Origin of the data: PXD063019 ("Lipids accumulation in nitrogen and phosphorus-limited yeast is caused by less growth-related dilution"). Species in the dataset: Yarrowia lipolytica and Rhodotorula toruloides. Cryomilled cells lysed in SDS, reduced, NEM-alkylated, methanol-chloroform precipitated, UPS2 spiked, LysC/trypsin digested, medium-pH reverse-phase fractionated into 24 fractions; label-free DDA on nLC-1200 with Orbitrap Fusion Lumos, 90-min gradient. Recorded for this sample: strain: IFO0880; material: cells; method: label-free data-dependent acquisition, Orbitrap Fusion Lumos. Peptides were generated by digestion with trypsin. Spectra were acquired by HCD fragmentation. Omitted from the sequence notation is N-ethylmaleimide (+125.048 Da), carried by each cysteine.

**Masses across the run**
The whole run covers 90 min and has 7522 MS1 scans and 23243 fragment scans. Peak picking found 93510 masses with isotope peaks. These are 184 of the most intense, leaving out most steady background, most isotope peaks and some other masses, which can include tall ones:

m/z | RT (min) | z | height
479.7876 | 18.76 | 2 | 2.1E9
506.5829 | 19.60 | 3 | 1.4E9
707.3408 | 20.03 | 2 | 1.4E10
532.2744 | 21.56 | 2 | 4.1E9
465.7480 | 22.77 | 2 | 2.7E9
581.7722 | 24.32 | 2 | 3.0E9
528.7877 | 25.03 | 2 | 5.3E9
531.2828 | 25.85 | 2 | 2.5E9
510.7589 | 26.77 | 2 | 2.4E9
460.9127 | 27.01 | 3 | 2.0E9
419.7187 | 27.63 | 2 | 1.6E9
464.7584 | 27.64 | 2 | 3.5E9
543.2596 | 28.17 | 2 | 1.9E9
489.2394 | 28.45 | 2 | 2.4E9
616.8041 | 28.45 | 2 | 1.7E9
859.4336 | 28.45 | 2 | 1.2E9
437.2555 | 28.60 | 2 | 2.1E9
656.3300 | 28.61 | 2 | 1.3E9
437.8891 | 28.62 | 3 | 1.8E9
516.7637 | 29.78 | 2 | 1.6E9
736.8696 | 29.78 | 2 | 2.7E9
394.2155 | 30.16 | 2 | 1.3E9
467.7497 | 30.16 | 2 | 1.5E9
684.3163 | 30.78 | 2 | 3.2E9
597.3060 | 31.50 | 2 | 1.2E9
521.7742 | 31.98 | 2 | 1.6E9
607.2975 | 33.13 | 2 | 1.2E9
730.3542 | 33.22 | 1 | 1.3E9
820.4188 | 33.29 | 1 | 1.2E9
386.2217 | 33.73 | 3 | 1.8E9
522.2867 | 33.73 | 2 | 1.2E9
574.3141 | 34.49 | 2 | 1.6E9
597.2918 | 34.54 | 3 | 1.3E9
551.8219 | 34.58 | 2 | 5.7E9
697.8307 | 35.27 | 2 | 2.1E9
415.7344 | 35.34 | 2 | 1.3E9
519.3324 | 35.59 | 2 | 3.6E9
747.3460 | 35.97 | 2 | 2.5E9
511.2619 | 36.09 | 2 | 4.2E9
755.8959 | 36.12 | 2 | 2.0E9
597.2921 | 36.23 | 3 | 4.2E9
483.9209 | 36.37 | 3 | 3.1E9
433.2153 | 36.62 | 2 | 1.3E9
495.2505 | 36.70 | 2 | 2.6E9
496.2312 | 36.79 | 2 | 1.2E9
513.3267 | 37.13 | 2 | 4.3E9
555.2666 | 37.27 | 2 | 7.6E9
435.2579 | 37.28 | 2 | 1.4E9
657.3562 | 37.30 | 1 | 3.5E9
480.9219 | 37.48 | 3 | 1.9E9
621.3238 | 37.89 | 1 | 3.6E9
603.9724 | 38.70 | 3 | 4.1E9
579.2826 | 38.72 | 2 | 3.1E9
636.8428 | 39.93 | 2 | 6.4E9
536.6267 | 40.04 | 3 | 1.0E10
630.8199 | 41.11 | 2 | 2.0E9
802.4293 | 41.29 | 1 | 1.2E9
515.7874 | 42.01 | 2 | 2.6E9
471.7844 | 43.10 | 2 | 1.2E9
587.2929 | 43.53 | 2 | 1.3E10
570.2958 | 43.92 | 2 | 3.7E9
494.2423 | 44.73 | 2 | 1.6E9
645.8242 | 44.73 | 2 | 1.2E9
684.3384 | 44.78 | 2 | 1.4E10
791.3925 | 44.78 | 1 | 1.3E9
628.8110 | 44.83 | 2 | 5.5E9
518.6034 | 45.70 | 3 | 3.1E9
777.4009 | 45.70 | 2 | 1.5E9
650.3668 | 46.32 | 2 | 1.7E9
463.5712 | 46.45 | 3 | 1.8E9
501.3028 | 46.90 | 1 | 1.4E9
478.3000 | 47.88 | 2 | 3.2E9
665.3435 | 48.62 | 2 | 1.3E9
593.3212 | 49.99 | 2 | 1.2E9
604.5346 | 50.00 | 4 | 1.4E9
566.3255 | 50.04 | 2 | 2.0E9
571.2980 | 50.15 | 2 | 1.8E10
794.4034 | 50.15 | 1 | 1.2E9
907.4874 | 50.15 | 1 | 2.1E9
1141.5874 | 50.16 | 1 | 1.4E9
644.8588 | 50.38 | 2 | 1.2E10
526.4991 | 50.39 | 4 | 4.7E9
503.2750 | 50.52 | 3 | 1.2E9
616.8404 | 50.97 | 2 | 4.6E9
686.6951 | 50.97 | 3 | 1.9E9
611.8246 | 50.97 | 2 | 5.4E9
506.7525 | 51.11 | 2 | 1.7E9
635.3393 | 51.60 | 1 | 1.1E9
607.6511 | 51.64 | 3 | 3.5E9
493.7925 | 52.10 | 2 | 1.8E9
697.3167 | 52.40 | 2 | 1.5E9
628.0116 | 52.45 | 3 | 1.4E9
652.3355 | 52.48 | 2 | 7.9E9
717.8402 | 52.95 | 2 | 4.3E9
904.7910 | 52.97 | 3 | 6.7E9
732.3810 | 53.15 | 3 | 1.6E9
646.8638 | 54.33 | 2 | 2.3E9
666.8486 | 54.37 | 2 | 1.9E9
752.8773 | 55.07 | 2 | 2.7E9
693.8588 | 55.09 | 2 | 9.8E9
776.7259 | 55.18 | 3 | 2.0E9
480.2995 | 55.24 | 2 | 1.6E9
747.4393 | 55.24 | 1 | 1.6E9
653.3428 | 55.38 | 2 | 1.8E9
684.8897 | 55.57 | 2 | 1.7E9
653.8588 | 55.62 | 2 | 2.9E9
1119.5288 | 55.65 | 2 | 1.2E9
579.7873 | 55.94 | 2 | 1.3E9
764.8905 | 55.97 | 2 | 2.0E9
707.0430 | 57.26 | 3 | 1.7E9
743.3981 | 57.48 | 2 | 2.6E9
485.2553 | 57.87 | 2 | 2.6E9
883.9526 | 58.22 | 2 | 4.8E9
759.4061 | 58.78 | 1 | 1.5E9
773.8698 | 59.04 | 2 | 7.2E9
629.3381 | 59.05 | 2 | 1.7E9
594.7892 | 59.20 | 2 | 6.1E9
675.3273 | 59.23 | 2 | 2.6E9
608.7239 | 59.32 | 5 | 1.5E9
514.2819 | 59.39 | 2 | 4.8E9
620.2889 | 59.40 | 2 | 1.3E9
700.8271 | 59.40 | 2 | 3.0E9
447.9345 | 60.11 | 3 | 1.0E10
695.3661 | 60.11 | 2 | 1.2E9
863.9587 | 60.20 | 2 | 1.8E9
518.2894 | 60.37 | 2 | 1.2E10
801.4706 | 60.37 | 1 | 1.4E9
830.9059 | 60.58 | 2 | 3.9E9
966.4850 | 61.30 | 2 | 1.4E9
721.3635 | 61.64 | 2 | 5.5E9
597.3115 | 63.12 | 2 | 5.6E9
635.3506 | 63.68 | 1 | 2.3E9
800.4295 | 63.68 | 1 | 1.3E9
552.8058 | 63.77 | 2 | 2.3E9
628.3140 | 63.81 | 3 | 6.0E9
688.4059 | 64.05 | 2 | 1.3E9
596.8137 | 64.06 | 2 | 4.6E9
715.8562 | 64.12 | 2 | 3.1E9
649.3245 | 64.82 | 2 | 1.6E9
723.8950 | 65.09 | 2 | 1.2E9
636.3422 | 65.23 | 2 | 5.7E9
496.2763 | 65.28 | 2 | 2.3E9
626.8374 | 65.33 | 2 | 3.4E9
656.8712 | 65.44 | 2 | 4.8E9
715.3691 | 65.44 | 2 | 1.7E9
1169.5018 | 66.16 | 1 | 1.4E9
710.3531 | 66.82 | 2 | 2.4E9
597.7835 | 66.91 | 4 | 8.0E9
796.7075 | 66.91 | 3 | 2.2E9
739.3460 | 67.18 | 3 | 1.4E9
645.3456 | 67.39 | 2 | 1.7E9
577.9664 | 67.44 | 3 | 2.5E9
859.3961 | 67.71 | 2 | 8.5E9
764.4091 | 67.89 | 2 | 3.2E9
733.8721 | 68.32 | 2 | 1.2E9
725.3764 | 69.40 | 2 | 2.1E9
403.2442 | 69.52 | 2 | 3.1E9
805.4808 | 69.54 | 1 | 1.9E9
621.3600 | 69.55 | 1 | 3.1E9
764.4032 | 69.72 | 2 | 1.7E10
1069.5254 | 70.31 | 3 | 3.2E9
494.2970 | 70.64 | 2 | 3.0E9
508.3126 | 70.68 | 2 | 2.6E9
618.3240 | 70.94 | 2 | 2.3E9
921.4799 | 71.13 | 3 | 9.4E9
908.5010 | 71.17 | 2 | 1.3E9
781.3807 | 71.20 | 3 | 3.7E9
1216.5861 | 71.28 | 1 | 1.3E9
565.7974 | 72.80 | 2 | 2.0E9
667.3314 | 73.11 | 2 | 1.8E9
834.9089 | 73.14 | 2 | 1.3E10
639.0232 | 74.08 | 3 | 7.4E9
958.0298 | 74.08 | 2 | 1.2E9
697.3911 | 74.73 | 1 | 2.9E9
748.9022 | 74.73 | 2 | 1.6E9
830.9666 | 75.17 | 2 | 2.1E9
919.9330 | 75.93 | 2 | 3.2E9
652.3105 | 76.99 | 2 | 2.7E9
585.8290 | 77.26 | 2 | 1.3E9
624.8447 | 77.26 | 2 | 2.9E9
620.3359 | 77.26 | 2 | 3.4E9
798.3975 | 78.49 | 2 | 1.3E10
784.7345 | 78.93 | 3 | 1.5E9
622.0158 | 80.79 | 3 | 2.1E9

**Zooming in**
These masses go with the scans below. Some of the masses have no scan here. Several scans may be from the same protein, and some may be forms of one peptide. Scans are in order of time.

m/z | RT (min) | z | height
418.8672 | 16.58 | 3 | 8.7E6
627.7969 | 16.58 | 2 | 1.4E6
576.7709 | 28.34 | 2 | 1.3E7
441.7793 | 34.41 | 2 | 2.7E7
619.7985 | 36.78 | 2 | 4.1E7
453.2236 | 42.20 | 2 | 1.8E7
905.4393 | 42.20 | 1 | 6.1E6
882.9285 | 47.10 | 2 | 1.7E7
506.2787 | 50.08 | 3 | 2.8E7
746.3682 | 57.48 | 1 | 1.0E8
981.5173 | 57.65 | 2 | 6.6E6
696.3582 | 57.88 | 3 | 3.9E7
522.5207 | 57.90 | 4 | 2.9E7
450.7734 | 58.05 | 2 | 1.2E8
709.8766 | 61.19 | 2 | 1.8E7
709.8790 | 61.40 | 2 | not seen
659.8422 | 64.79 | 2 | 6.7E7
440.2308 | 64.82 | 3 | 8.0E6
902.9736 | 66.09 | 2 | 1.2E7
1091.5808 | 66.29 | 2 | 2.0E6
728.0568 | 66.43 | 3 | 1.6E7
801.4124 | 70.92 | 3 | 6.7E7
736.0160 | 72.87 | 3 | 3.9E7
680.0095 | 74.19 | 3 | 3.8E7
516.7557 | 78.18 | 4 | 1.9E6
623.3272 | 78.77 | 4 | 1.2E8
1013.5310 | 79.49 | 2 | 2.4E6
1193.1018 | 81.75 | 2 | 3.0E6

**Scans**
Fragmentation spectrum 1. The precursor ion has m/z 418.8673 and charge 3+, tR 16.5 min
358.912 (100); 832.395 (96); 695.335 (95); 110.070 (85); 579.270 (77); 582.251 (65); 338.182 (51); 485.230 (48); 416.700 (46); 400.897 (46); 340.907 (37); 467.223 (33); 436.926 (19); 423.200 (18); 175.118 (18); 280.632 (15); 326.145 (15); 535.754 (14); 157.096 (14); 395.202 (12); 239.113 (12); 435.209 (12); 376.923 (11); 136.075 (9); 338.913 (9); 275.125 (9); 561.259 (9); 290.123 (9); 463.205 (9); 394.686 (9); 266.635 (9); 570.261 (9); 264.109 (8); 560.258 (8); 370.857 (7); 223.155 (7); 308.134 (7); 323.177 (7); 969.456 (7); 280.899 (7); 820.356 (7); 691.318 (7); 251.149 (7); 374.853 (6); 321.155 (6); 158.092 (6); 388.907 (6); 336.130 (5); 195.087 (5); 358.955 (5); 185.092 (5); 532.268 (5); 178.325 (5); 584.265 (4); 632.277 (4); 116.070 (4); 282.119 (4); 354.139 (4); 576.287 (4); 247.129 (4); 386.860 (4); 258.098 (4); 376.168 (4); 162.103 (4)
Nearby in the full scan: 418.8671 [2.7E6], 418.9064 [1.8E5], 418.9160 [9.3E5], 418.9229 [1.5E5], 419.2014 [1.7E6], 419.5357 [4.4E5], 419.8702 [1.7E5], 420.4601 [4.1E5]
Proposed peptide: PSTHHLDEYR
Posterior probability: 0.99
What each peak is: 110.070 imm. H; 136.075 imm. Y; 157.096 a2; 158.092 y1-NH3; 175.118 y1; 185.092 b2; 223.155 int HL-CO; 239.113 int TH; 247.129 int HH-CO; 251.149 int HL; 275.125 int HH; 280.632 b5 2+; 308.134 int STH-H2O; 321.155 y2-NH3; 326.145 int STH; 338.182 y2; 394.686 b7 2+; 395.202 a4; 416.700 y6 2+; 423.200 b4; 463.205 int STHH; 467.223 y3; 485.230 y7 2+; 535.754 y8 2+; 560.258 b5; 570.261 y9-H2O 2+; 579.270 y9 2+; 582.251 y4; 695.335 y5; 832.395 y6; 969.456 y7

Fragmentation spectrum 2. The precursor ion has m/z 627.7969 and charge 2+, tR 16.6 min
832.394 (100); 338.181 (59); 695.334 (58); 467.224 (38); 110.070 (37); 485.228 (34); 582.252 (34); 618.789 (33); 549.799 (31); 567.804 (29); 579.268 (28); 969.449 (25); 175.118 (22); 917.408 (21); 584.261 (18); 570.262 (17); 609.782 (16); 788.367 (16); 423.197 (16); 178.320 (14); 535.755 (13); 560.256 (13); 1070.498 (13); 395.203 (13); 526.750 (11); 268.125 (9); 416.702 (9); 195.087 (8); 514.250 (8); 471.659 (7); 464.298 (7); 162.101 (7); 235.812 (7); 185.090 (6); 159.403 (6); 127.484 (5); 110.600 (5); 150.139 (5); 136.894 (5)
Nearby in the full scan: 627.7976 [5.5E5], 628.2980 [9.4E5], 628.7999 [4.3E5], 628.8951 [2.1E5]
Same neutral mass as scan 1, in a different charge state and at about the same time. Recurring here: that scan's y4, y5, y6, y6 2+, y7, y7 2+, y8 2+ and y9 2+.
Proposed peptide: PSTHHLDEYR
Posterior probability: 0.99
What each peak is: 110.070 imm. H; 175.118 y1; 185.090 b2; 268.125 b3-H2O; 338.181 y2; 395.203 a4; 416.702 y6 2+; 423.197 b4; 467.224 y3; 485.228 y7 2+; 526.750 y8-H2O 2+; 535.755 y8 2+; 560.256 b5; 570.262 y9-H2O 2+; 579.268 y9 2+; 582.252 y4; 618.789 precursor-H2O 2+; 695.334 y5; 788.367 b7; 832.394 y6; 917.408 b8; 969.449 y7; 1070.498 y8

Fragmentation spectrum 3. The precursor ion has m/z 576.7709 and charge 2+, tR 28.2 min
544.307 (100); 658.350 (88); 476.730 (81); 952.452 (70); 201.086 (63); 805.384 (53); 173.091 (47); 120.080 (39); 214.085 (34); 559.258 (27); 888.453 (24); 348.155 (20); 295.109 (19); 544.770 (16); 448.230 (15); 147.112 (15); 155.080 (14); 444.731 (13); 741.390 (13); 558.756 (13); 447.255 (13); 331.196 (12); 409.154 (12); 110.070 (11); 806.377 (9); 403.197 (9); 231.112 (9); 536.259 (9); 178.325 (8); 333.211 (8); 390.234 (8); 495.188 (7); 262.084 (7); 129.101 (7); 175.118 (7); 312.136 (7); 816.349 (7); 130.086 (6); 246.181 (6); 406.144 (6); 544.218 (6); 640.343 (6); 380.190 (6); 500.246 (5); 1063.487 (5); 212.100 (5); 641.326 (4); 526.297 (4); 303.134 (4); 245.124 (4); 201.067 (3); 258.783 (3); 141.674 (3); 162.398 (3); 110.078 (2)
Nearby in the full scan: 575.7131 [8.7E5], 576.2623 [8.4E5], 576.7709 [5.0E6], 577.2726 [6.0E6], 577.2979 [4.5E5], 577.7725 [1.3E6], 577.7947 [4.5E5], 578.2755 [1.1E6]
Proposed peptide: AEFM[+15.9949]NPGGSVK
Posterior probability: 0.99
What each peak is: 120.080 imm. F; 129.101 y1-H2O; 130.086 y1-NH3; 147.112 y1; 155.080 int PG; 173.091 a2; 201.086 b2; 212.100 int NP; 246.181 y2; 262.084 int M[+15.9949]N; 295.109 int FM[+15.9949]; 333.211 y3; 348.155 b3; 390.234 y4; 403.197 y8 2+; 409.154 int FM[+15.9949]N; 444.731 y9-CH4SO 2+; 447.255 y5; 476.730 y9 2+; 495.188 b4; 526.297 y6-H2O; 544.307 y6; 544.770 precursor-CH4SO 2+; 640.343 y7-H2O; 641.326 y7-NH3; 658.350 y7; 741.390 y8-CH4SO; 805.384 y8; 888.453 y9-CH4SO; 952.452 y9; 1063.487 y10-H2O

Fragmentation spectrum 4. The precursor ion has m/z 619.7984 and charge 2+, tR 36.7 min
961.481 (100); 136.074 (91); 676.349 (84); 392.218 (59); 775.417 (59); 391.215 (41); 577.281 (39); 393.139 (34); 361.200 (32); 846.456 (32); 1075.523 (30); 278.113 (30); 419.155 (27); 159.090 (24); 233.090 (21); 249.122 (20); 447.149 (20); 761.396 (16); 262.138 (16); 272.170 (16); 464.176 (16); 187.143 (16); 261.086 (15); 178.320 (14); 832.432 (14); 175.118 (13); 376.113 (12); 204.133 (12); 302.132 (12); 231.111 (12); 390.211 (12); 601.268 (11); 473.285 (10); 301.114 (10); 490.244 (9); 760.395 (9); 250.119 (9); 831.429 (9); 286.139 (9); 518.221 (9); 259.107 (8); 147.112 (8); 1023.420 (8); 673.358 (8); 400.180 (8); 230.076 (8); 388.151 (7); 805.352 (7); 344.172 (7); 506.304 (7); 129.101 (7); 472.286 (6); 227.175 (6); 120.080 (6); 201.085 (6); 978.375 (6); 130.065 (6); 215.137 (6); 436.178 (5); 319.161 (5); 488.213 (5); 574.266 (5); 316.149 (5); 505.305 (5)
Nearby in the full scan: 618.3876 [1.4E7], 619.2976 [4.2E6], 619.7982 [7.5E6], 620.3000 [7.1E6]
Proposed peptide: YNDAVVSEVDK
Posterior probability: 0.99
What each peak is: 129.101 y1-H2O; 136.074 imm. Y; 147.112 y1; 230.076 int ND; 250.119 a2; 261.086 b2-NH3; 262.138 y2; 278.113 b2; 286.139 int DAV; 301.114 int NDA; 316.149 int VSE; 376.113 b3-NH3; 393.139 b3; 400.180 int NDAV; 436.178 a4; 447.149 b4-NH3; 464.176 b4; 490.244 y4; 577.281 y5; 676.349 y6; 775.417 y7; 846.456 y8; 961.481 y9; 1075.523 y10

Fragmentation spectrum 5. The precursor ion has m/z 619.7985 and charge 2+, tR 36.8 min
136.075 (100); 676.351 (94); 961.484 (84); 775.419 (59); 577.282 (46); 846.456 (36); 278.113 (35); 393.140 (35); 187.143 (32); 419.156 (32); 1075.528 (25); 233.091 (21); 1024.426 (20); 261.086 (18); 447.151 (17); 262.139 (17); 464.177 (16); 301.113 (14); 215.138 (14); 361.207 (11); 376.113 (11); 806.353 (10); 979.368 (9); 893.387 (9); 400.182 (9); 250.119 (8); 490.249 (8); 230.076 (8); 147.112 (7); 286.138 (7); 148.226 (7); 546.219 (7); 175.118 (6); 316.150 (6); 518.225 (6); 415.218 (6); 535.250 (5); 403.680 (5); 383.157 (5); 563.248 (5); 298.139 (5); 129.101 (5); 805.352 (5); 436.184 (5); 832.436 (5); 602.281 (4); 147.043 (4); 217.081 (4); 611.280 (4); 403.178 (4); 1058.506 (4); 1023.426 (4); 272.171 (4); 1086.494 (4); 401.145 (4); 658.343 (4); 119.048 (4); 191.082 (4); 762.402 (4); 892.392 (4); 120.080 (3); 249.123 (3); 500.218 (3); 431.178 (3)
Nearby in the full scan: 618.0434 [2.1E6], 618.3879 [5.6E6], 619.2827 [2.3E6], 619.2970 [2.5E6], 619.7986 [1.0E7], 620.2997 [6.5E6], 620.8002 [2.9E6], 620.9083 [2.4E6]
Same precursor as scan 4 and at about the same time. Shared peaks include scan 4's y2, y4, y5, y6, y7, y8, y9 and y10.
Proposed peptide: YNDAVVSEVDK
Posterior probability: 0.99
What each peak is: 129.101 y1-H2O; 136.075 imm. Y; 147.112 y1; 217.081 int SE; 230.076 int ND; 250.119 a2; 261.086 b2-NH3; 262.139 y2; 278.113 b2; 286.138 int DAV; 298.139 int VSE-H2O; 301.113 int NDA; 316.150 int VSE; 361.207 y3; 376.113 b3-NH3; 393.140 b3; 400.182 int NDAV; 415.218 y8-NH3 2+; 431.178 int SEVD; 436.184 a4; 447.151 b4-NH3; 464.177 b4; 490.249 y4; 535.250 a5; 546.219 b5-NH3; 563.248 b5; 577.282 y5; 611.280 precursor-NH3 2+; 658.343 y6-H2O; 676.351 y6; 775.419 y7; 846.456 y8; 961.484 y9; 1058.506 y10-NH3; 1075.528 y10

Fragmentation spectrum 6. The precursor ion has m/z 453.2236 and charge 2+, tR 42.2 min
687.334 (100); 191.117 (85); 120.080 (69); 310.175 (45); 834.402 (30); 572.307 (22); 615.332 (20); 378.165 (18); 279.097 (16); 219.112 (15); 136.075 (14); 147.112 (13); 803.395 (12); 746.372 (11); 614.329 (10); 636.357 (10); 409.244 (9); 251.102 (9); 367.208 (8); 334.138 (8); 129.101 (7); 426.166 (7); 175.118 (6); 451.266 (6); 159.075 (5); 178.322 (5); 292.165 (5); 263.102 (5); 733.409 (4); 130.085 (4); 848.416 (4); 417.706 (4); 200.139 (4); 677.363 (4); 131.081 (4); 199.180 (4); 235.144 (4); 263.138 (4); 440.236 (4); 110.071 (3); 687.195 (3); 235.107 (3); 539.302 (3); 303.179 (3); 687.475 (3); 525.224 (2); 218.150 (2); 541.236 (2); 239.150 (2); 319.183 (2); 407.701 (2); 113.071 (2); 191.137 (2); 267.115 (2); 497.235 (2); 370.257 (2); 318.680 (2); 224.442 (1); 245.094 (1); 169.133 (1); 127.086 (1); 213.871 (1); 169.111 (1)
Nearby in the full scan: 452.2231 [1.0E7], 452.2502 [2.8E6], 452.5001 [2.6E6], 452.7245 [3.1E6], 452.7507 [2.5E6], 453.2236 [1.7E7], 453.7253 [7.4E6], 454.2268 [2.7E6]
Proposed peptide: AFDYVYK
Posterior probability: 0.99
What each peak is: 120.080 imm. F; 129.101 y1-H2O; 130.085 y1-NH3; 136.075 imm. Y; 147.112 y1; 191.117 a2; 219.112 b2; 235.107 int FD-CO; 235.144 int YV-CO; 251.102 int DY-CO; 263.102 int FD; 263.138 int YV; 279.097 int DY; 292.165 y2-H2O; 310.175 y2; 334.138 b3; 378.165 int DYV; 409.244 y3; 417.706 y6 2+; 426.166 int FDY; 572.307 y4; 687.334 y5; 834.402 y6

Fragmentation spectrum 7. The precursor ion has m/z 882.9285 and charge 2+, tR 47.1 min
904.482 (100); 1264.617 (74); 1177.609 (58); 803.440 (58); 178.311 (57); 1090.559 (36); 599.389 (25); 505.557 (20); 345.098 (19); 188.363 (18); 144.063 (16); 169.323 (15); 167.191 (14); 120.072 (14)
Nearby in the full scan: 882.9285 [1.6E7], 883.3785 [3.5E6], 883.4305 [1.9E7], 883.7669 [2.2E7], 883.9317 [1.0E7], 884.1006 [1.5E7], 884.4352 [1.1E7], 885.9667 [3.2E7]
Proposed peptide: LSNGESSWTGASAQLTR
Posterior probability: 0.90
What each peak is: 803.440 y8; 904.482 y9; 1090.559 y10; 1177.609 y11; 1264.617 y12

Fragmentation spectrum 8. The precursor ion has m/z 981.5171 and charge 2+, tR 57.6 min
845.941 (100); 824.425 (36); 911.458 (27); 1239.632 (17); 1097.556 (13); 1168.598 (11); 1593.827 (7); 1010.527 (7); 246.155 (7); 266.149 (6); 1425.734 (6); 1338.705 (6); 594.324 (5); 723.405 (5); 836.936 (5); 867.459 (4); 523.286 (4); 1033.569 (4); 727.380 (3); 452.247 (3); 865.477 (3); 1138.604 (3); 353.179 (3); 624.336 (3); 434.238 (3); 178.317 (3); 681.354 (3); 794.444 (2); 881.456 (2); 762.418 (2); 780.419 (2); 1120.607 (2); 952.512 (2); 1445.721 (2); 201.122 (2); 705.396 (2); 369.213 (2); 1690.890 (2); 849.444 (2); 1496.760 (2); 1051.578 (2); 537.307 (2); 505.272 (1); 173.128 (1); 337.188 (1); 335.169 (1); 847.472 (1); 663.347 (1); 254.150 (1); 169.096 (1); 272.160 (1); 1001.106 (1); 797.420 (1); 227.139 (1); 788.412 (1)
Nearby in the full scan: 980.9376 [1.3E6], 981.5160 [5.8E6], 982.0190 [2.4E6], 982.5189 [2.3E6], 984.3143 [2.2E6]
Proposed peptide: [-17.0265]-QLEDIITRSEAVASPPPR
Posterior probability: 0.90
What each peak is: 624.336 y6; 705.396 y7-H2O; 723.405 y7; 788.412 b15-H2O 2+; 794.444 y8; 797.420 b15 2+; 836.936 b16-H2O 2+; 845.941 b16 2+; 952.512 b8; 1010.527 y10; 1168.598 b10; 1239.632 b11; 1338.705 b12; 1496.760 b14; 1593.827 b15; 1690.890 b16

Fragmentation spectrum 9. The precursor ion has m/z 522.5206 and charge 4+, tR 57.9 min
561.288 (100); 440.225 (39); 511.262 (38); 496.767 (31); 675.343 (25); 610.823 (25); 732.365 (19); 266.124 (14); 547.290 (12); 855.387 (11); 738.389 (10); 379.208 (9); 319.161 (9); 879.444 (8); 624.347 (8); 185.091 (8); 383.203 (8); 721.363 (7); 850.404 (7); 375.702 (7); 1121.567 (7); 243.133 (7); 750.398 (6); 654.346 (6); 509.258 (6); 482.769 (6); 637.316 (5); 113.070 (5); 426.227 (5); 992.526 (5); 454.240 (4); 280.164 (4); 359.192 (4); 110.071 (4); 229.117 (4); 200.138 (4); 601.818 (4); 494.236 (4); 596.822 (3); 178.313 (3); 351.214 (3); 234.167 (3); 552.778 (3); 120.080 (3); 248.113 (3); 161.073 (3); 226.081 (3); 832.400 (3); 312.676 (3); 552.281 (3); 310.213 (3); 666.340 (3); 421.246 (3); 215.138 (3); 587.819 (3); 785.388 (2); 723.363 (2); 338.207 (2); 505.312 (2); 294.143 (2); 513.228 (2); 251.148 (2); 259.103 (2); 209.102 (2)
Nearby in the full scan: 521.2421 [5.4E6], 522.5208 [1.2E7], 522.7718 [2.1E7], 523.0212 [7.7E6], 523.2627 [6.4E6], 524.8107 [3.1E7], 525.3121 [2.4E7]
Proposed peptide: RSQHQLELEVENLGAHLN
Posterior probability: 0.99
What each peak is: 110.071 imm. H; 209.102 int AH; 215.138 int LE-CO; 229.117 y2-NH3; 243.133 int LE; 251.148 int HL; 266.124 int QH; 312.676 y6 2+; 319.161 b5 2+; 375.702 b6 2+; 379.208 int HQL; 383.203 y3; 440.225 b7 2+; 454.240 y4; 494.236 y5-NH3; 496.767 b8 2+; 509.258 b4; 511.262 y5; 552.281 b9-H2O 2+; 552.778 b9-NH3 2+; 561.288 b9 2+; 601.818 b10-H2O 2+; 610.823 b10 2+; 624.347 y6; 637.316 b5; 666.340 b11-H2O 2+; 675.343 b11 2+; 721.363 y7-NH3; 723.363 b12-H2O 2+; 732.365 b12 2+; 738.389 y7; 750.398 b6; 850.404 y8-NH3; 879.444 b7; 992.526 b8; 1121.567 b9

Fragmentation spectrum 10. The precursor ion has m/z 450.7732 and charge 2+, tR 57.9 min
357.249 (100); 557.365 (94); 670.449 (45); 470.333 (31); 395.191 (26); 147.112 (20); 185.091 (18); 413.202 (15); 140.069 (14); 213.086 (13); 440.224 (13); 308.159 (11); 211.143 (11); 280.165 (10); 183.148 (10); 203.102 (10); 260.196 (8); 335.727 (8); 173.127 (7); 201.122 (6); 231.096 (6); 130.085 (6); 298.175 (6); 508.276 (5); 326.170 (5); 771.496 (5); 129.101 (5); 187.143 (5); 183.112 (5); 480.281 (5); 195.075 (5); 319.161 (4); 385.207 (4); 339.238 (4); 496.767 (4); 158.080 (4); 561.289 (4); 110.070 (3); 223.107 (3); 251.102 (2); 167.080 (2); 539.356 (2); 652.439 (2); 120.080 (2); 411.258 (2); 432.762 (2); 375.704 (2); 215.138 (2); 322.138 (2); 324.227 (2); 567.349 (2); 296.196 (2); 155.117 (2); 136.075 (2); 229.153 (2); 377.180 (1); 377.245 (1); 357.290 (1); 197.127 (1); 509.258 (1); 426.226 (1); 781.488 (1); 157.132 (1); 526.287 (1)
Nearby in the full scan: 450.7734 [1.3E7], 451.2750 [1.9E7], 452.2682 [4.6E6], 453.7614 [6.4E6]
Proposed peptide: ETLSLPLK
Posterior probability: 0.99
What each peak is: 129.101 y1-H2O; 130.085 y1-NH3; 147.112 y1; 173.127 int LS-CO; 183.112 int LS-H2O; 183.148 int LP-CO; 187.143 int TL-CO; 197.127 int TL-H2O; 201.122 int LS; 203.102 a2; 211.143 int LP; 213.086 b2-H2O; 215.138 int TL; 231.096 b2; 260.196 y2; 280.165 int SLP-H2O; 298.175 int SLP; 324.227 int LPL; 326.170 b3-H2O; 335.727 y6 2+; 339.238 y3-H2O; 357.249 y3; 377.245 y7-H2O 2+; 411.258 int LSLP; 413.202 b4-H2O; 470.333 y4; 526.287 b5-H2O; 539.356 y5-H2O; 557.365 y5; 652.439 y6-H2O; 670.449 y6; 771.496 y7

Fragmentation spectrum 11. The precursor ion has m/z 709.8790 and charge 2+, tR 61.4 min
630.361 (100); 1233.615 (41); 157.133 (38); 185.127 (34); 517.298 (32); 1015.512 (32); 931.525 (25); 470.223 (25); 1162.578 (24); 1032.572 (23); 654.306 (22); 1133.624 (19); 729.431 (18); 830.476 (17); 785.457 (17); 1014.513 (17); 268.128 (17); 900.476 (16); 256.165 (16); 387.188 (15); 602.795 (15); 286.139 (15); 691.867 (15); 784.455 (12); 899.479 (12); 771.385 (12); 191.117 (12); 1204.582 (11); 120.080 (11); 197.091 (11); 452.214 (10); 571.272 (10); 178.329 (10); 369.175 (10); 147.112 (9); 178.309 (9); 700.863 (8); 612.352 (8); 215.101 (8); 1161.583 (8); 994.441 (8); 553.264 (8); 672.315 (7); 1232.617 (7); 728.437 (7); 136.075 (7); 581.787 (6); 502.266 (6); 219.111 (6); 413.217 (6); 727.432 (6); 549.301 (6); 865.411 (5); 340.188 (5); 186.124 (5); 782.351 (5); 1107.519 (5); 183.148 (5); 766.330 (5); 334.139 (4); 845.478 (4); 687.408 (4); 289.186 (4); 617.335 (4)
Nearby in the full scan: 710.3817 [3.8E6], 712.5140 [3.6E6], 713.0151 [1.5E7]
Proposed peptide: [+42.0106]-ATATTTTVPPFAAK
Posterior probability: 0.99
What each peak is: 120.080 imm. F; 147.112 y1; 191.117 int FA-CO; 197.091 b2-H2O; 215.101 b2; 219.111 int FA; 268.128 b3-H2O; 286.139 b3; 289.186 y3; 369.175 b4-H2O; 387.188 b4; 413.217 int PPFA; 470.223 b5-H2O; 571.272 b6-H2O; 630.361 y6; 672.315 b7-H2O; 729.431 y7; 771.385 b8-H2O; 830.476 y8; 931.525 y9; 1032.572 y10; 1133.624 y11

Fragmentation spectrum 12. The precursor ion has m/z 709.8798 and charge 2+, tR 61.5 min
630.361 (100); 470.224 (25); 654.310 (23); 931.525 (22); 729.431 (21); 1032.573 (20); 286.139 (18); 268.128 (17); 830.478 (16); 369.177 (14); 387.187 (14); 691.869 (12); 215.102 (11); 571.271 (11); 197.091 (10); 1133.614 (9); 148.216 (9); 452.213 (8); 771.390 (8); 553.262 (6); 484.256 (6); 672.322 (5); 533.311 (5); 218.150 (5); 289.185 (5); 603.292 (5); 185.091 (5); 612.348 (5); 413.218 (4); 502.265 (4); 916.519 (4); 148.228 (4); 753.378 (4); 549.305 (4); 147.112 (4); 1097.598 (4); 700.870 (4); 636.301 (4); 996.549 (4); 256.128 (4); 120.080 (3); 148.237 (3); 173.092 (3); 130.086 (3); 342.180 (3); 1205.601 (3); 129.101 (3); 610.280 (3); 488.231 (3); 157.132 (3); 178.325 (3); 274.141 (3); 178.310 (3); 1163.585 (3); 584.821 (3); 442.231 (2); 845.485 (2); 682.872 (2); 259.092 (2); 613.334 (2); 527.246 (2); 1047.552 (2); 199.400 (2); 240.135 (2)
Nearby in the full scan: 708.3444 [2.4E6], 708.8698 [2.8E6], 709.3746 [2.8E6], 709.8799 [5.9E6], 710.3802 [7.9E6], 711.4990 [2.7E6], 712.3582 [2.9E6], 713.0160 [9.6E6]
The same precursor as scan 11 and at about the same time. Recurring here: that scan's y1, y3, y6, y7, y8, y9, y10 and y11.
Proposed peptide: [+42.0106]-ATATTTTVPPFAAK
Posterior probability: 0.99
What each peak is: 120.080 imm. F; 129.101 y1-H2O; 130.086 y1-NH3; 147.112 y1; 173.092 int TA; 197.091 b2-H2O; 215.102 b2; 218.150 y2; 256.128 int TAT-H2O; 268.128 b3-H2O; 274.141 int TAT; 286.139 b3; 289.185 y3; 342.180 int PPF; 369.177 b4-H2O; 387.187 b4; 413.218 int PPFA; 470.224 b5-H2O; 484.256 int PPFAA; 488.231 b5; 533.311 y5; 571.271 b6-H2O; 613.334 y6-NH3; 630.361 y6; 672.322 b7-H2O; 700.870 precursor-H2O 2+; 729.431 y7; 771.390 b8-H2O; 830.478 y8; 931.525 y9; 1032.573 y10; 1133.614 y11

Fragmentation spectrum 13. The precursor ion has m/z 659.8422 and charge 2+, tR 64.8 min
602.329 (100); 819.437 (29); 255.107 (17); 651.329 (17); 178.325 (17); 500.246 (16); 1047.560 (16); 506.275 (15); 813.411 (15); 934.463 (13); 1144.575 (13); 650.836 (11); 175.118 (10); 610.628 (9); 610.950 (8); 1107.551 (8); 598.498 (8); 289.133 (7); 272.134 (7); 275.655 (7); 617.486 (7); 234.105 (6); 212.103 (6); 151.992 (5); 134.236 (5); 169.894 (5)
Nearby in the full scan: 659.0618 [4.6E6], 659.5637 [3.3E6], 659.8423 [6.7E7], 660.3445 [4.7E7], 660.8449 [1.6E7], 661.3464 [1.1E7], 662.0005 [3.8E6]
Proposed peptide: DRLDAIESIMR
Posterior probability: 0.99
What each peak is: 175.118 y1; 255.107 b2-NH3; 272.134 b2; 289.133 y2-NH3; 500.246 b4; 506.275 y4; 602.329 y10 2+; 650.836 precursor-H2O 2+; 651.329 precursor-NH3 2+; 813.411 b7; 819.437 y7; 934.463 y8; 1144.575 b10

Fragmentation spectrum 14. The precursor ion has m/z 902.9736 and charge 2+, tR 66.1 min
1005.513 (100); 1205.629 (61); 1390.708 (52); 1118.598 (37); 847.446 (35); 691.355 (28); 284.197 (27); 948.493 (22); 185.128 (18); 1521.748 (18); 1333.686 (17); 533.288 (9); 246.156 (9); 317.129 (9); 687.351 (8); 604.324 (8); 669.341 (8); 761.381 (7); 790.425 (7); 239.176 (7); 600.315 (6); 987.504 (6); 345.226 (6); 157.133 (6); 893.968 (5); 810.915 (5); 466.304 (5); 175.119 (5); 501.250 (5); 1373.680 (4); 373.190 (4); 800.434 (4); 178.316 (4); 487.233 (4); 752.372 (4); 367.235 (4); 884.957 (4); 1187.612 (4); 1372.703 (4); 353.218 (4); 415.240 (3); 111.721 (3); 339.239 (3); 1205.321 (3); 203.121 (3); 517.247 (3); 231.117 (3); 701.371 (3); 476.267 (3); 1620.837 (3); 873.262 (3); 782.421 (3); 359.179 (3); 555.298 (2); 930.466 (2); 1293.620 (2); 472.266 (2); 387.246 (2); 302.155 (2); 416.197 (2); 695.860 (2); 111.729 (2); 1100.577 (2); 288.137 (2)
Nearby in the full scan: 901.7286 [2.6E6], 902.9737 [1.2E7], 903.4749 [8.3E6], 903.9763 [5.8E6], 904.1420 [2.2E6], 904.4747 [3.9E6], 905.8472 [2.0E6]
Proposed peptide: IAVMGQSLGTGVSAGMVAR
Posterior probability: 0.99
What each peak is: 157.133 a2; 175.119 y1; 185.128 b2; 203.121 int VM-CO; 231.117 int VM; 246.156 y2; 284.197 b3; 288.137 int VMG; 302.155 int AVM; 317.129 int MGQ; 345.226 y3; 415.240 b4; 416.197 int VMGQ; 476.267 y4; 533.288 y5; 600.315 b6; 604.324 y6; 669.341 b7-H2O; 687.351 b7; 691.355 y7; 695.860 y15 2+; 752.372 y16-H2O 2+; 761.381 y16 2+; 782.421 b8-H2O; 790.425 y8; 800.434 b8; 810.915 y17 2+; 847.446 y9; 893.968 precursor-H2O 2+; 948.493 y10; 987.504 y11-H2O; 1005.513 y11; 1100.577 y12-H2O; 1118.598 y12; 1187.612 y13-H2O; 1205.629 y13; 1333.686 y14; 1372.703 y15-H2O; 1373.680 y15-NH3; 1390.708 y15; 1521.748 y16; 1620.837 y17

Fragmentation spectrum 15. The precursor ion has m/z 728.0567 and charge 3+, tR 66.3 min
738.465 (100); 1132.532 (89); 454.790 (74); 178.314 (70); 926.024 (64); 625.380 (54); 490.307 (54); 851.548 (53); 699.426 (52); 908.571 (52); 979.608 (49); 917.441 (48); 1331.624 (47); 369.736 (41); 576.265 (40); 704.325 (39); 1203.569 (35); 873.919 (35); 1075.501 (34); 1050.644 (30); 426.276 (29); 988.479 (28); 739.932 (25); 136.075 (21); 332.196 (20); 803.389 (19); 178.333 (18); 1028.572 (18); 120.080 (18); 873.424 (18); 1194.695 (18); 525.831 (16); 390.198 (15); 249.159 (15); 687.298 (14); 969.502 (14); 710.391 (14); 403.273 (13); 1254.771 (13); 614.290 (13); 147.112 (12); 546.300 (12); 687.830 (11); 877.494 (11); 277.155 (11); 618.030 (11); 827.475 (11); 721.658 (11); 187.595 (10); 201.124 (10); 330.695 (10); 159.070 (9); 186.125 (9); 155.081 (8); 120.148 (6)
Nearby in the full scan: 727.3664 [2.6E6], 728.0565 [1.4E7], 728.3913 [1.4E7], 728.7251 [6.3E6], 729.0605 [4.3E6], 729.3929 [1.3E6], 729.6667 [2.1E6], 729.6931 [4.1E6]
Proposed peptide: RAGLLNLIGAAGSANVQGEDQK
Posterior probability: 0.99
What each peak is: 147.112 y1; 369.736 b7 2+; 390.198 y3; 426.276 b8 2+; 454.790 b9 2+; 490.307 b10 2+; 525.831 b11 2+; 576.265 y5; 625.380 b6; 687.298 y6-NH3; 704.325 y6; 738.465 b7; 739.932 b16 2+; 803.389 y7; 851.548 b8; 908.571 b9; 917.441 y8; 969.502 y20-NH3 2+; 979.608 b10; 988.479 y9; 1050.644 b11; 1075.501 y10; 1132.532 y11; 1194.695 b13; 1203.569 y12; 1331.624 y14

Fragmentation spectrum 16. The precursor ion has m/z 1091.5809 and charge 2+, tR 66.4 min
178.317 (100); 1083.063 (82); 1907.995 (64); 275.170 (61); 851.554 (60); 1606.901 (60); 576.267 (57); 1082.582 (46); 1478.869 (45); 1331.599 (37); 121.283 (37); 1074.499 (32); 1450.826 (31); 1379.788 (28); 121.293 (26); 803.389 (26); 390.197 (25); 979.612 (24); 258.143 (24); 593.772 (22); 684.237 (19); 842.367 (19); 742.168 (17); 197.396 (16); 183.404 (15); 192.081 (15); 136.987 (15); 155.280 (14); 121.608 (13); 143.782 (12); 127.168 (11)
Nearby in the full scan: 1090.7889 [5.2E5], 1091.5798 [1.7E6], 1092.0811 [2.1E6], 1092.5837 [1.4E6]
The same neutral mass as scan 15, in a different charge state and at about the same time. Recurring here: that scan's b8, b10, y3, y5, y7 and y14.
Proposed peptide: RAGLLNLIGAAGSANVQGEDQK
Posterior probability: 0.90
What each peak is: 258.143 y2-NH3; 275.170 y2; 390.197 y3; 576.267 y5; 593.772 y12-NH3 2+; 803.389 y7; 851.554 b8; 979.612 b10; 1082.582 precursor-H2O 2+; 1083.063 precursor-NH3 2+; 1331.599 y14; 1379.788 b15; 1478.869 b16; 1606.901 b17; 1907.995 b20

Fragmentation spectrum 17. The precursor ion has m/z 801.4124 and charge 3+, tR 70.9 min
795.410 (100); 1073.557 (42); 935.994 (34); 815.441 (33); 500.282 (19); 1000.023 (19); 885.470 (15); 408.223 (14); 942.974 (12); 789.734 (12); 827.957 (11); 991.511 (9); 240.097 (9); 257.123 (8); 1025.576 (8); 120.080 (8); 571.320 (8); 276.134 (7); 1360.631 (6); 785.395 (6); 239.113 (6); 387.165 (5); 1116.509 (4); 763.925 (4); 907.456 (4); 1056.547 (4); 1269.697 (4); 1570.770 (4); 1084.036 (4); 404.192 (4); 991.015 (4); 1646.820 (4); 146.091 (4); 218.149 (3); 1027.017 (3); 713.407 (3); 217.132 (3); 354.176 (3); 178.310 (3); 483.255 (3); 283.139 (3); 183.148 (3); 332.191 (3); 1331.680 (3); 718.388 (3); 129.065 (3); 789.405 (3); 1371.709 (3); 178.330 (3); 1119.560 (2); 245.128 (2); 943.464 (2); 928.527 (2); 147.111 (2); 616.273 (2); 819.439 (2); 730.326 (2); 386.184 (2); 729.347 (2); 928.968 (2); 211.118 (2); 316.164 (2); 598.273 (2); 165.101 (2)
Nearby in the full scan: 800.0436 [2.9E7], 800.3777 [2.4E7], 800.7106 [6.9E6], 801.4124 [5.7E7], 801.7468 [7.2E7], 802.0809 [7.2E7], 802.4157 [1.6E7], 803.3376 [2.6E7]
Proposed peptide: QQFQTDQTRPFPLPFAPANAK
Posterior probability: 0.99
What each peak is: 120.080 imm. F; 147.111 y1; 217.132 int PF-CO; 218.149 y2; 239.113 b2-H2O; 240.097 b2-NH3; 245.128 int PF; 257.123 b2; 276.134 int QF; 283.139 int PAN; 316.164 int PFA; 332.191 y3; 354.176 int APAN; 386.184 b3-H2O; 387.165 b3-NH3; 404.192 b3; 408.223 y8 2+; 483.255 y5-NH3; 500.282 y5; 571.320 y6; 616.273 b5-NH3; 713.407 y13 2+; 718.388 y7; 729.347 b12-NH3 2+; 763.925 y14 2+; 785.395 b13-H2O 2+; 795.410 precursor-H2O 3+; 815.441 y8; 819.439 y15-NH3 2+; 827.957 y15 2+; 885.470 y16 2+; 907.456 b15-H2O 2+; 928.527 y9; 935.994 y17 2+; 942.974 b16-H2O 2+; 943.464 b16-NH3 2+; 991.015 y18-H2O 2+; 1000.023 y18 2+; 1025.576 y10; 1027.017 b18-H2O 2+; 1073.557 y19 2+; 1084.036 b19-H2O 2+; 1116.509 b9-NH3; 1119.560 b20-H2O 2+; 1269.697 y12; 1360.631 b11-NH3; 1570.770 b13-NH3

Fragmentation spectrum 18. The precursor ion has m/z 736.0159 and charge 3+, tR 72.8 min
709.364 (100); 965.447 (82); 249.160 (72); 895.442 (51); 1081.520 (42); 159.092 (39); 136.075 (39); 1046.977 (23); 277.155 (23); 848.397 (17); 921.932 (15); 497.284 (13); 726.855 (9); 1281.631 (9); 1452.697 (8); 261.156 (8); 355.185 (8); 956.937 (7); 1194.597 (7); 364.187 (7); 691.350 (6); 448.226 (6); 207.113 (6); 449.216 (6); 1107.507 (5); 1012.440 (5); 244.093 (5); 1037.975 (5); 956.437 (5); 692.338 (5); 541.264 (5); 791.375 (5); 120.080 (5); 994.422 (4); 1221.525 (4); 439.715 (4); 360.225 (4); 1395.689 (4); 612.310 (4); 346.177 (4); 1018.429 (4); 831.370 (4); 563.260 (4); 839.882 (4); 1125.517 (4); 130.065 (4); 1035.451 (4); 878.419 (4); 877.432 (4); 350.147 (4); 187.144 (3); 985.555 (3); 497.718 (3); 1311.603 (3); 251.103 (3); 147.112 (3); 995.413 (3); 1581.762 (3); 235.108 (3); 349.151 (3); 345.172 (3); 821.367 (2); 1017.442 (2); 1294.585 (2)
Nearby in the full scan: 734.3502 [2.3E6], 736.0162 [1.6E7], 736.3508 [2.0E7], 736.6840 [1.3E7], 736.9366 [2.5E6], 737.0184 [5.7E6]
Proposed peptide: IYSFNEGNSLWWPDHVNK
Posterior probability: 0.99
What each peak is: 120.080 imm. F; 136.075 imm. Y; 147.112 y1; 159.092 imm. W; 207.113 int SF-CO; 235.108 int SF; 244.093 int NE; 249.160 a2; 251.103 int YS; 261.156 y2; 277.155 b2; 346.177 b3-H2O; 349.151 int SFN; 350.147 int PDH; 355.185 y6 2+; 360.225 y3; 364.187 b3; 439.715 y7-NH3 2+; 448.226 y7 2+; 449.216 int PDHV; 497.284 y4; 541.264 y8 2+; 563.260 int PDHVN; 612.310 y5; 691.350 y6-H2O; 692.338 y6-NH3; 709.364 y6; 726.855 y12 2+; 791.375 y13 2+; 839.882 y14-NH3 2+; 848.397 y14 2+; 877.432 y7-H2O; 878.419 y7-NH3; 895.442 y7; 921.932 y15 2+; 956.437 y16-H2O 2+; 956.937 y16-NH3 2+; 965.447 y16 2+; 994.422 b9-H2O; 995.413 b9-NH3; 1012.440 b9; 1037.975 y17-H2O 2+; 1046.977 y17 2+; 1081.520 y8; 1107.507 b10-H2O; 1125.517 b10; 1194.597 y9; 1281.631 y10; 1294.585 b11-NH3; 1311.603 b11; 1395.689 y11; 1452.697 y12

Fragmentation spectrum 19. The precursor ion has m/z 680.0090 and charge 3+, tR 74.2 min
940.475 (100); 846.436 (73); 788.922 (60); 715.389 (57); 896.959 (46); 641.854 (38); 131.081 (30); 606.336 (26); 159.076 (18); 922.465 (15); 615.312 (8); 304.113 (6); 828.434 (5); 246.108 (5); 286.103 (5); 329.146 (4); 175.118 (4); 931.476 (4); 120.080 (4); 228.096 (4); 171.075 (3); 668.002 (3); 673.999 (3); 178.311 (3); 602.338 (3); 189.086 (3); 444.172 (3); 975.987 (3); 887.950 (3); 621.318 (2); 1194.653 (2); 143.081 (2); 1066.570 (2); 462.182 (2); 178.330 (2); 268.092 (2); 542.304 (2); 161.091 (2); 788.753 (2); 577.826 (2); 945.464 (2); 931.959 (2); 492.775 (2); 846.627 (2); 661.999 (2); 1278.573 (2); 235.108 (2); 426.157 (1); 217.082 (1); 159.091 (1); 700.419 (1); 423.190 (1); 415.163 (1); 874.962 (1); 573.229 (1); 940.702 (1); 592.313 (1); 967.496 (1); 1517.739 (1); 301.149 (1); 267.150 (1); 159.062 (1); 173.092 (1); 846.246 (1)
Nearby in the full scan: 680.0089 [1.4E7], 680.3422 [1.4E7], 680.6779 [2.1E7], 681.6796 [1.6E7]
Proposed peptide: SASTDFFAGAVRPELWQR
Posterior probability: 0.99
What each peak is: 120.080 imm. F; 131.081 a2; 159.076 b2; 159.091 imm. W; 161.091 int ST-CO; 171.075 int ST-H2O; 175.118 y1; 189.086 int ST; 217.082 int TD; 228.096 b3-H2O; 246.108 b3; 286.103 int STD-H2O; 304.113 int STD; 329.146 b4-H2O; 444.172 b5-H2O; 462.182 b5; 492.775 y7 2+; 542.304 y8 2+; 577.826 y9 2+; 602.338 y4; 606.336 y10 2+; 641.854 y11 2+; 673.999 precursor-H2O 3+; 715.389 y12 2+; 788.922 y13 2+; 828.434 y6; 846.436 y14 2+; 887.950 y15-H2O 2+; 896.959 y15 2+; 931.476 y16-H2O 2+; 931.959 y16-NH3 2+; 940.475 y16 2+; 975.987 y17 2+; 1066.570 y8-NH3

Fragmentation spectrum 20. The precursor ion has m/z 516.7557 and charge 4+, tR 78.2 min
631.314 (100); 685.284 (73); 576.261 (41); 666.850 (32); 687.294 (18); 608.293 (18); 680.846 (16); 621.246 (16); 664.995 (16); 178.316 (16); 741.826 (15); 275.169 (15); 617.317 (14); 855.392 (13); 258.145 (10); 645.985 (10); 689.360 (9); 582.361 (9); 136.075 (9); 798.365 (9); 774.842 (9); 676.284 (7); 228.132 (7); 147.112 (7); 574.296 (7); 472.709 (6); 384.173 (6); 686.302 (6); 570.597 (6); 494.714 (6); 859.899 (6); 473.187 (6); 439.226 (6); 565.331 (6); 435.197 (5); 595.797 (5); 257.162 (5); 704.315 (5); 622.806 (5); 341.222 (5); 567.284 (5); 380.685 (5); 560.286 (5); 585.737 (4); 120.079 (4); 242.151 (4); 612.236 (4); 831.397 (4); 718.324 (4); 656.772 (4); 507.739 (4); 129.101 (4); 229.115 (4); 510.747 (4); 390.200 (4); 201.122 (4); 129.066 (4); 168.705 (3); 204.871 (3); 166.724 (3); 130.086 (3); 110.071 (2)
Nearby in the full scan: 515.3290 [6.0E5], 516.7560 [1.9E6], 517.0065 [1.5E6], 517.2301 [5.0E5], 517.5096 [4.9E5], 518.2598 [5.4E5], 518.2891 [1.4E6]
Proposed peptide: no peptide assigned

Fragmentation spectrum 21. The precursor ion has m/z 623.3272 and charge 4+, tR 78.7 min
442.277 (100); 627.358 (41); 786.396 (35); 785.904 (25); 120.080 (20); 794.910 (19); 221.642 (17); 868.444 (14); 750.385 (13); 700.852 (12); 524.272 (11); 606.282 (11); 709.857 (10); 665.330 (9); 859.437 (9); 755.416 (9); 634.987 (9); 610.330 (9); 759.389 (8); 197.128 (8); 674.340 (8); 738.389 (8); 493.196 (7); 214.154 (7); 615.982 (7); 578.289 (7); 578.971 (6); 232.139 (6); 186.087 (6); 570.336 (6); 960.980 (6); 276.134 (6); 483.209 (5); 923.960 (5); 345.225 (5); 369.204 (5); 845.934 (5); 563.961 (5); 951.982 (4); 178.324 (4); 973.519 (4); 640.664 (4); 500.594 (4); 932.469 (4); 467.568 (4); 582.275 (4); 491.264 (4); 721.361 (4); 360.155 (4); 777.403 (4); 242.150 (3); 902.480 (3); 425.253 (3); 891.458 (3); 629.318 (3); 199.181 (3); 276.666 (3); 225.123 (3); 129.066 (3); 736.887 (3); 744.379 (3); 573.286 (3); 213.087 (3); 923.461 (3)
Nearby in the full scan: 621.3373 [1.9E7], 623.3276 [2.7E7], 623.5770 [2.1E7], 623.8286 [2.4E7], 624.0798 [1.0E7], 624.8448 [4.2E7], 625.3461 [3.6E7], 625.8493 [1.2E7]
Proposed peptide: QLEEVVFDHLHAVAFQGQPLGR
Posterior probability: 0.99
What each peak is: 120.080 imm. F; 186.087 int QG; 214.154 a2; 221.642 y4 2+; 225.123 b2-NH3; 232.139 y2; 242.150 b2; 276.134 int FQ; 345.225 y3; 425.253 y4-NH3; 442.277 y4; 483.209 b4-NH3; 570.336 y5; 582.275 b5-NH3; 610.330 y6-NH3; 627.358 y6; 665.330 b11-H2O 2+; 674.340 b11 2+; 700.852 b12-H2O 2+; 709.857 b12 2+; 738.389 y7-NH3; 750.385 y20 3+; 755.416 y7; 759.389 b13 2+; 785.904 b14-H2O 2+; 786.396 b14-NH3 2+; 794.910 b14 2+; 859.437 b15-H2O 2+; 868.444 b15 2+; 902.480 y8; 923.461 b16-H2O 2+; 923.960 b16-NH3 2+; 932.469 b16 2+; 951.982 b17-H2O 2+; 960.980 b17 2+; 973.519 y9

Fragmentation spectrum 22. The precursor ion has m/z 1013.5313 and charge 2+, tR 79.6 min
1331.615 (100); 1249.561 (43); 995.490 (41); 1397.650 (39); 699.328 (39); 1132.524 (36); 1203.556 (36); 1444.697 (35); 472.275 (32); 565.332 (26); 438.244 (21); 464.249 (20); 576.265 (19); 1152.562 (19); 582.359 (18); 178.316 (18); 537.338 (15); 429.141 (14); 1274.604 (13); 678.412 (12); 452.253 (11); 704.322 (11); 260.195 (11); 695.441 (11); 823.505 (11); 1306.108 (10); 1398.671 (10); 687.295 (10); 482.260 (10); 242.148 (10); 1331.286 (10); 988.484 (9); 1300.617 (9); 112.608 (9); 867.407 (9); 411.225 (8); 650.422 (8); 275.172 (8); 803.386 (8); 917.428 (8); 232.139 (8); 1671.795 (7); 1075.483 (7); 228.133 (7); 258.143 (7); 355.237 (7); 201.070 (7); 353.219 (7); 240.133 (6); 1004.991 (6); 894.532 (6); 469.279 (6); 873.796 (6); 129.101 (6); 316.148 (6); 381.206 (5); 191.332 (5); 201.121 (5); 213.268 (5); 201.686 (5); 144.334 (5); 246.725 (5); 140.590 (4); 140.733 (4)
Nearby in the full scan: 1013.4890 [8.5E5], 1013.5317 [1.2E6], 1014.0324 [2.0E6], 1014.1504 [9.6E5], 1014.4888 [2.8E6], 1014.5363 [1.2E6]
Relative to scan 16, the neutral mass is about 156.10 Da lighter. Shared peaks include scan 16's y2, y5, y7 and y14. Moved by the same mass: scan 16's b8 to 695.441 (b7 here), b10 to 823.505 (b9 here).
Proposed peptide: AGLLNLIGAAGSANVQGEDQK
Posterior probability: 0.99
What each peak is: 129.101 y1-H2O; 228.133 int LN; 242.148 b3; 258.143 y2-NH3; 275.172 y2; 355.237 b4; 452.253 b5-NH3; 469.279 b5; 565.332 b6-NH3; 576.265 y5; 582.359 b6; 678.412 b7-NH3; 687.295 y6-NH3; 695.441 b7; 704.322 y6; 803.386 y7; 823.505 b9; 894.532 b10; 917.428 y8; 988.484 y9; 1075.483 y10; 1132.524 y11; 1203.556 y12; 1274.604 y13; 1331.615 y14; 1444.697 y15

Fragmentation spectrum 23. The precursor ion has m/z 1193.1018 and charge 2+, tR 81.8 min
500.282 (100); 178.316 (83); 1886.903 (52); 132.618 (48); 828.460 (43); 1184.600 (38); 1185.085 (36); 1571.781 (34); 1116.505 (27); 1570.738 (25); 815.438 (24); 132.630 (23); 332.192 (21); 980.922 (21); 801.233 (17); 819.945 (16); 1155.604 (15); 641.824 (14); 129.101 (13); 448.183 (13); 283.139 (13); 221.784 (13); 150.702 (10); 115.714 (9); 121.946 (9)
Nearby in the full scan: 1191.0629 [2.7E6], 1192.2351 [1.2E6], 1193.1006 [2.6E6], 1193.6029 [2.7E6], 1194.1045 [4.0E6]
Against scan 17, the neutral mass is about 17.03 Da lighter. The peaks in common include that scan's y3, y5 and y8.
Proposed peptide: [-17.0265]-QQFQTDQTRPFPLPFAPANAK
Posterior probability: 0.60
What each peak is: 129.101 y1-H2O; 283.139 int PAN; 332.192 y3; 500.282 y5; 815.438 y8; 1116.505 b9

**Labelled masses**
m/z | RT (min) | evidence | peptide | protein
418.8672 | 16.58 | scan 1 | PSTHHLDEYR | Putative TfdA family taurine dioxygenase (A0A0K3CV70)
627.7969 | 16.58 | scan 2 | PSTHHLDEYR | Putative TfdA family taurine dioxygenase (A0A0K3CV70)
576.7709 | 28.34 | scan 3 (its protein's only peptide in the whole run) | AEFM[+15.9949]NPGGSVK | Cysteine synthase 1 (A0A2T0AF42) (rests on one peptide)
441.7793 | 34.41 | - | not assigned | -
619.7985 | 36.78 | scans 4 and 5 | YNDAVVSEVDK | ubiquitinyl hydrolase 1 (A0A0K3C9Q1)
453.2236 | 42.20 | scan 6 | AFDYVYK | Alpha beta-hydrolase (A0A0K3C4H6)
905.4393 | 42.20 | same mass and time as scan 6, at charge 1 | AFDYVYK | Alpha beta-hydrolase (A0A0K3C4H6)
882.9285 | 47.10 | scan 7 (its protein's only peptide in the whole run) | LSNGESSWTGASAQLTR | Uroporphyrin-III C-methyltransferase (A0A0K3CUD8) (rests on one peptide)
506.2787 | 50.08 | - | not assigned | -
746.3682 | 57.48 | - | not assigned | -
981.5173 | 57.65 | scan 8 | [-17.0265]-QLEDIITRSEAVASPPPR | Nuclear export factor (A0A0K3CRS4)
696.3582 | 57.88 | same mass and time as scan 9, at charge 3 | RSQHQLELEVENLGAHLN | mitochondrial processing peptidase (A0A0K3CR23)
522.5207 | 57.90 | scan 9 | RSQHQLELEVENLGAHLN | mitochondrial processing peptidase (A0A0K3CR23)
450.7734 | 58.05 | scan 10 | ETLSLPLK | Putative TfdA family taurine dioxygenase (A0A0K3CV70)
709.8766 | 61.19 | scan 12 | [+42.0106]-ATATTTTVPPFAAK | Putative TfdA family taurine dioxygenase (A0A0K3CV70)
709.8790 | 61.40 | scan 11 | [+42.0106]-ATATTTTVPPFAAK | Putative TfdA family taurine dioxygenase (A0A0K3CV70)
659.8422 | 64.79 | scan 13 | DRLDAIESIMR | ubiquitinyl hydrolase 1 (A0A0K3C9Q1)
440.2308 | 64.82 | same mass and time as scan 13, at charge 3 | DRLDAIESIMR | ubiquitinyl hydrolase 1 (A0A0K3C9Q1)
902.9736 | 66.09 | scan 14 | IAVMGQSLGTGVSAGMVAR | Alpha beta-hydrolase (A0A0K3C4H6)
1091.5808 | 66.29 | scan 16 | RAGLLNLIGAAGSANVQGEDQK | Fructose-1,6-bisphosphatase (A0A0K3CLG1)
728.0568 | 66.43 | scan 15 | RAGLLNLIGAAGSANVQGEDQK | Fructose-1,6-bisphosphatase (A0A0K3CLG1)
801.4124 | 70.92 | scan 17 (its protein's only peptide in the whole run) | QQFQTDQTRPFPLPFAPANAK | Uncharacterized protein (A0A0K3CL95) (rests on one peptide)
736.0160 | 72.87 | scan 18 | IYSFNEGNSLWWPDHVNK | Fructose-1,6-bisphosphatase (A0A0K3CLG1)
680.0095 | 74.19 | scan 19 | SASTDFFAGAVRPELWQR | ubiquitinyl hydrolase 1 (A0A0K3C9Q1)
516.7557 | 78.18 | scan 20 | not assigned | -
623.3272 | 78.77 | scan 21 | QLEEVVFDHLHAVAFQGQPLGR | mitochondrial processing peptidase (A0A0K3CR23)
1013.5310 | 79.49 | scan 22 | AGLLNLIGAAGSANVQGEDQK | Fructose-1,6-bisphosphatase (A0A0K3CLG1)
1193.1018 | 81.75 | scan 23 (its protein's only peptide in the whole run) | [-17.0265]-QQFQTDQTRPFPLPFAPANAK (uncertain) | Uncharacterized protein (A0A0K3CL95), if the peptide is right (rests on one peptide)

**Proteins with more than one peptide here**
- Scans 1, 2, 10, 11 and 12: 3 peptides of Putative TfdA family taurine dioxygenase (FGENESH: predicted gene_16.78, A0A0K3CV70). These scans cover residues 2-23 and 65-74 of its 398 residues.
- Scans 4, 5, 13 and 19: 3 peptides of ubiquitinyl hydrolase 1 (FGENESH: predicted gene_2.633, A0A0K3C9Q1). These scans cover residues 484-501, 1491-1501 and 1523-1533 of its 1536 residues.
- Scans 6 and 14: 2 peptides of Alpha beta-hydrolase (FGENESH: predicted gene_1.380, A0A0K3C4H6). These scans cover residues 175-181 and 190-208 of its 381 residues.
- Scans 9 and 21: 2 peptides of mitochondrial processing peptidase (FGENESH: predicted gene_11.13, A0A0K3CR23). These scans cover residues 87-104 and 161-182 of its 467 residues.
- Scans 15, 16, 18 and 22: 3 peptides of Fructose-1,6-bisphosphatase (FGENESH: predicted gene_7.297, A0A0K3CLG1). These scans cover residues 56-77 and 214-231 of its 339 residues.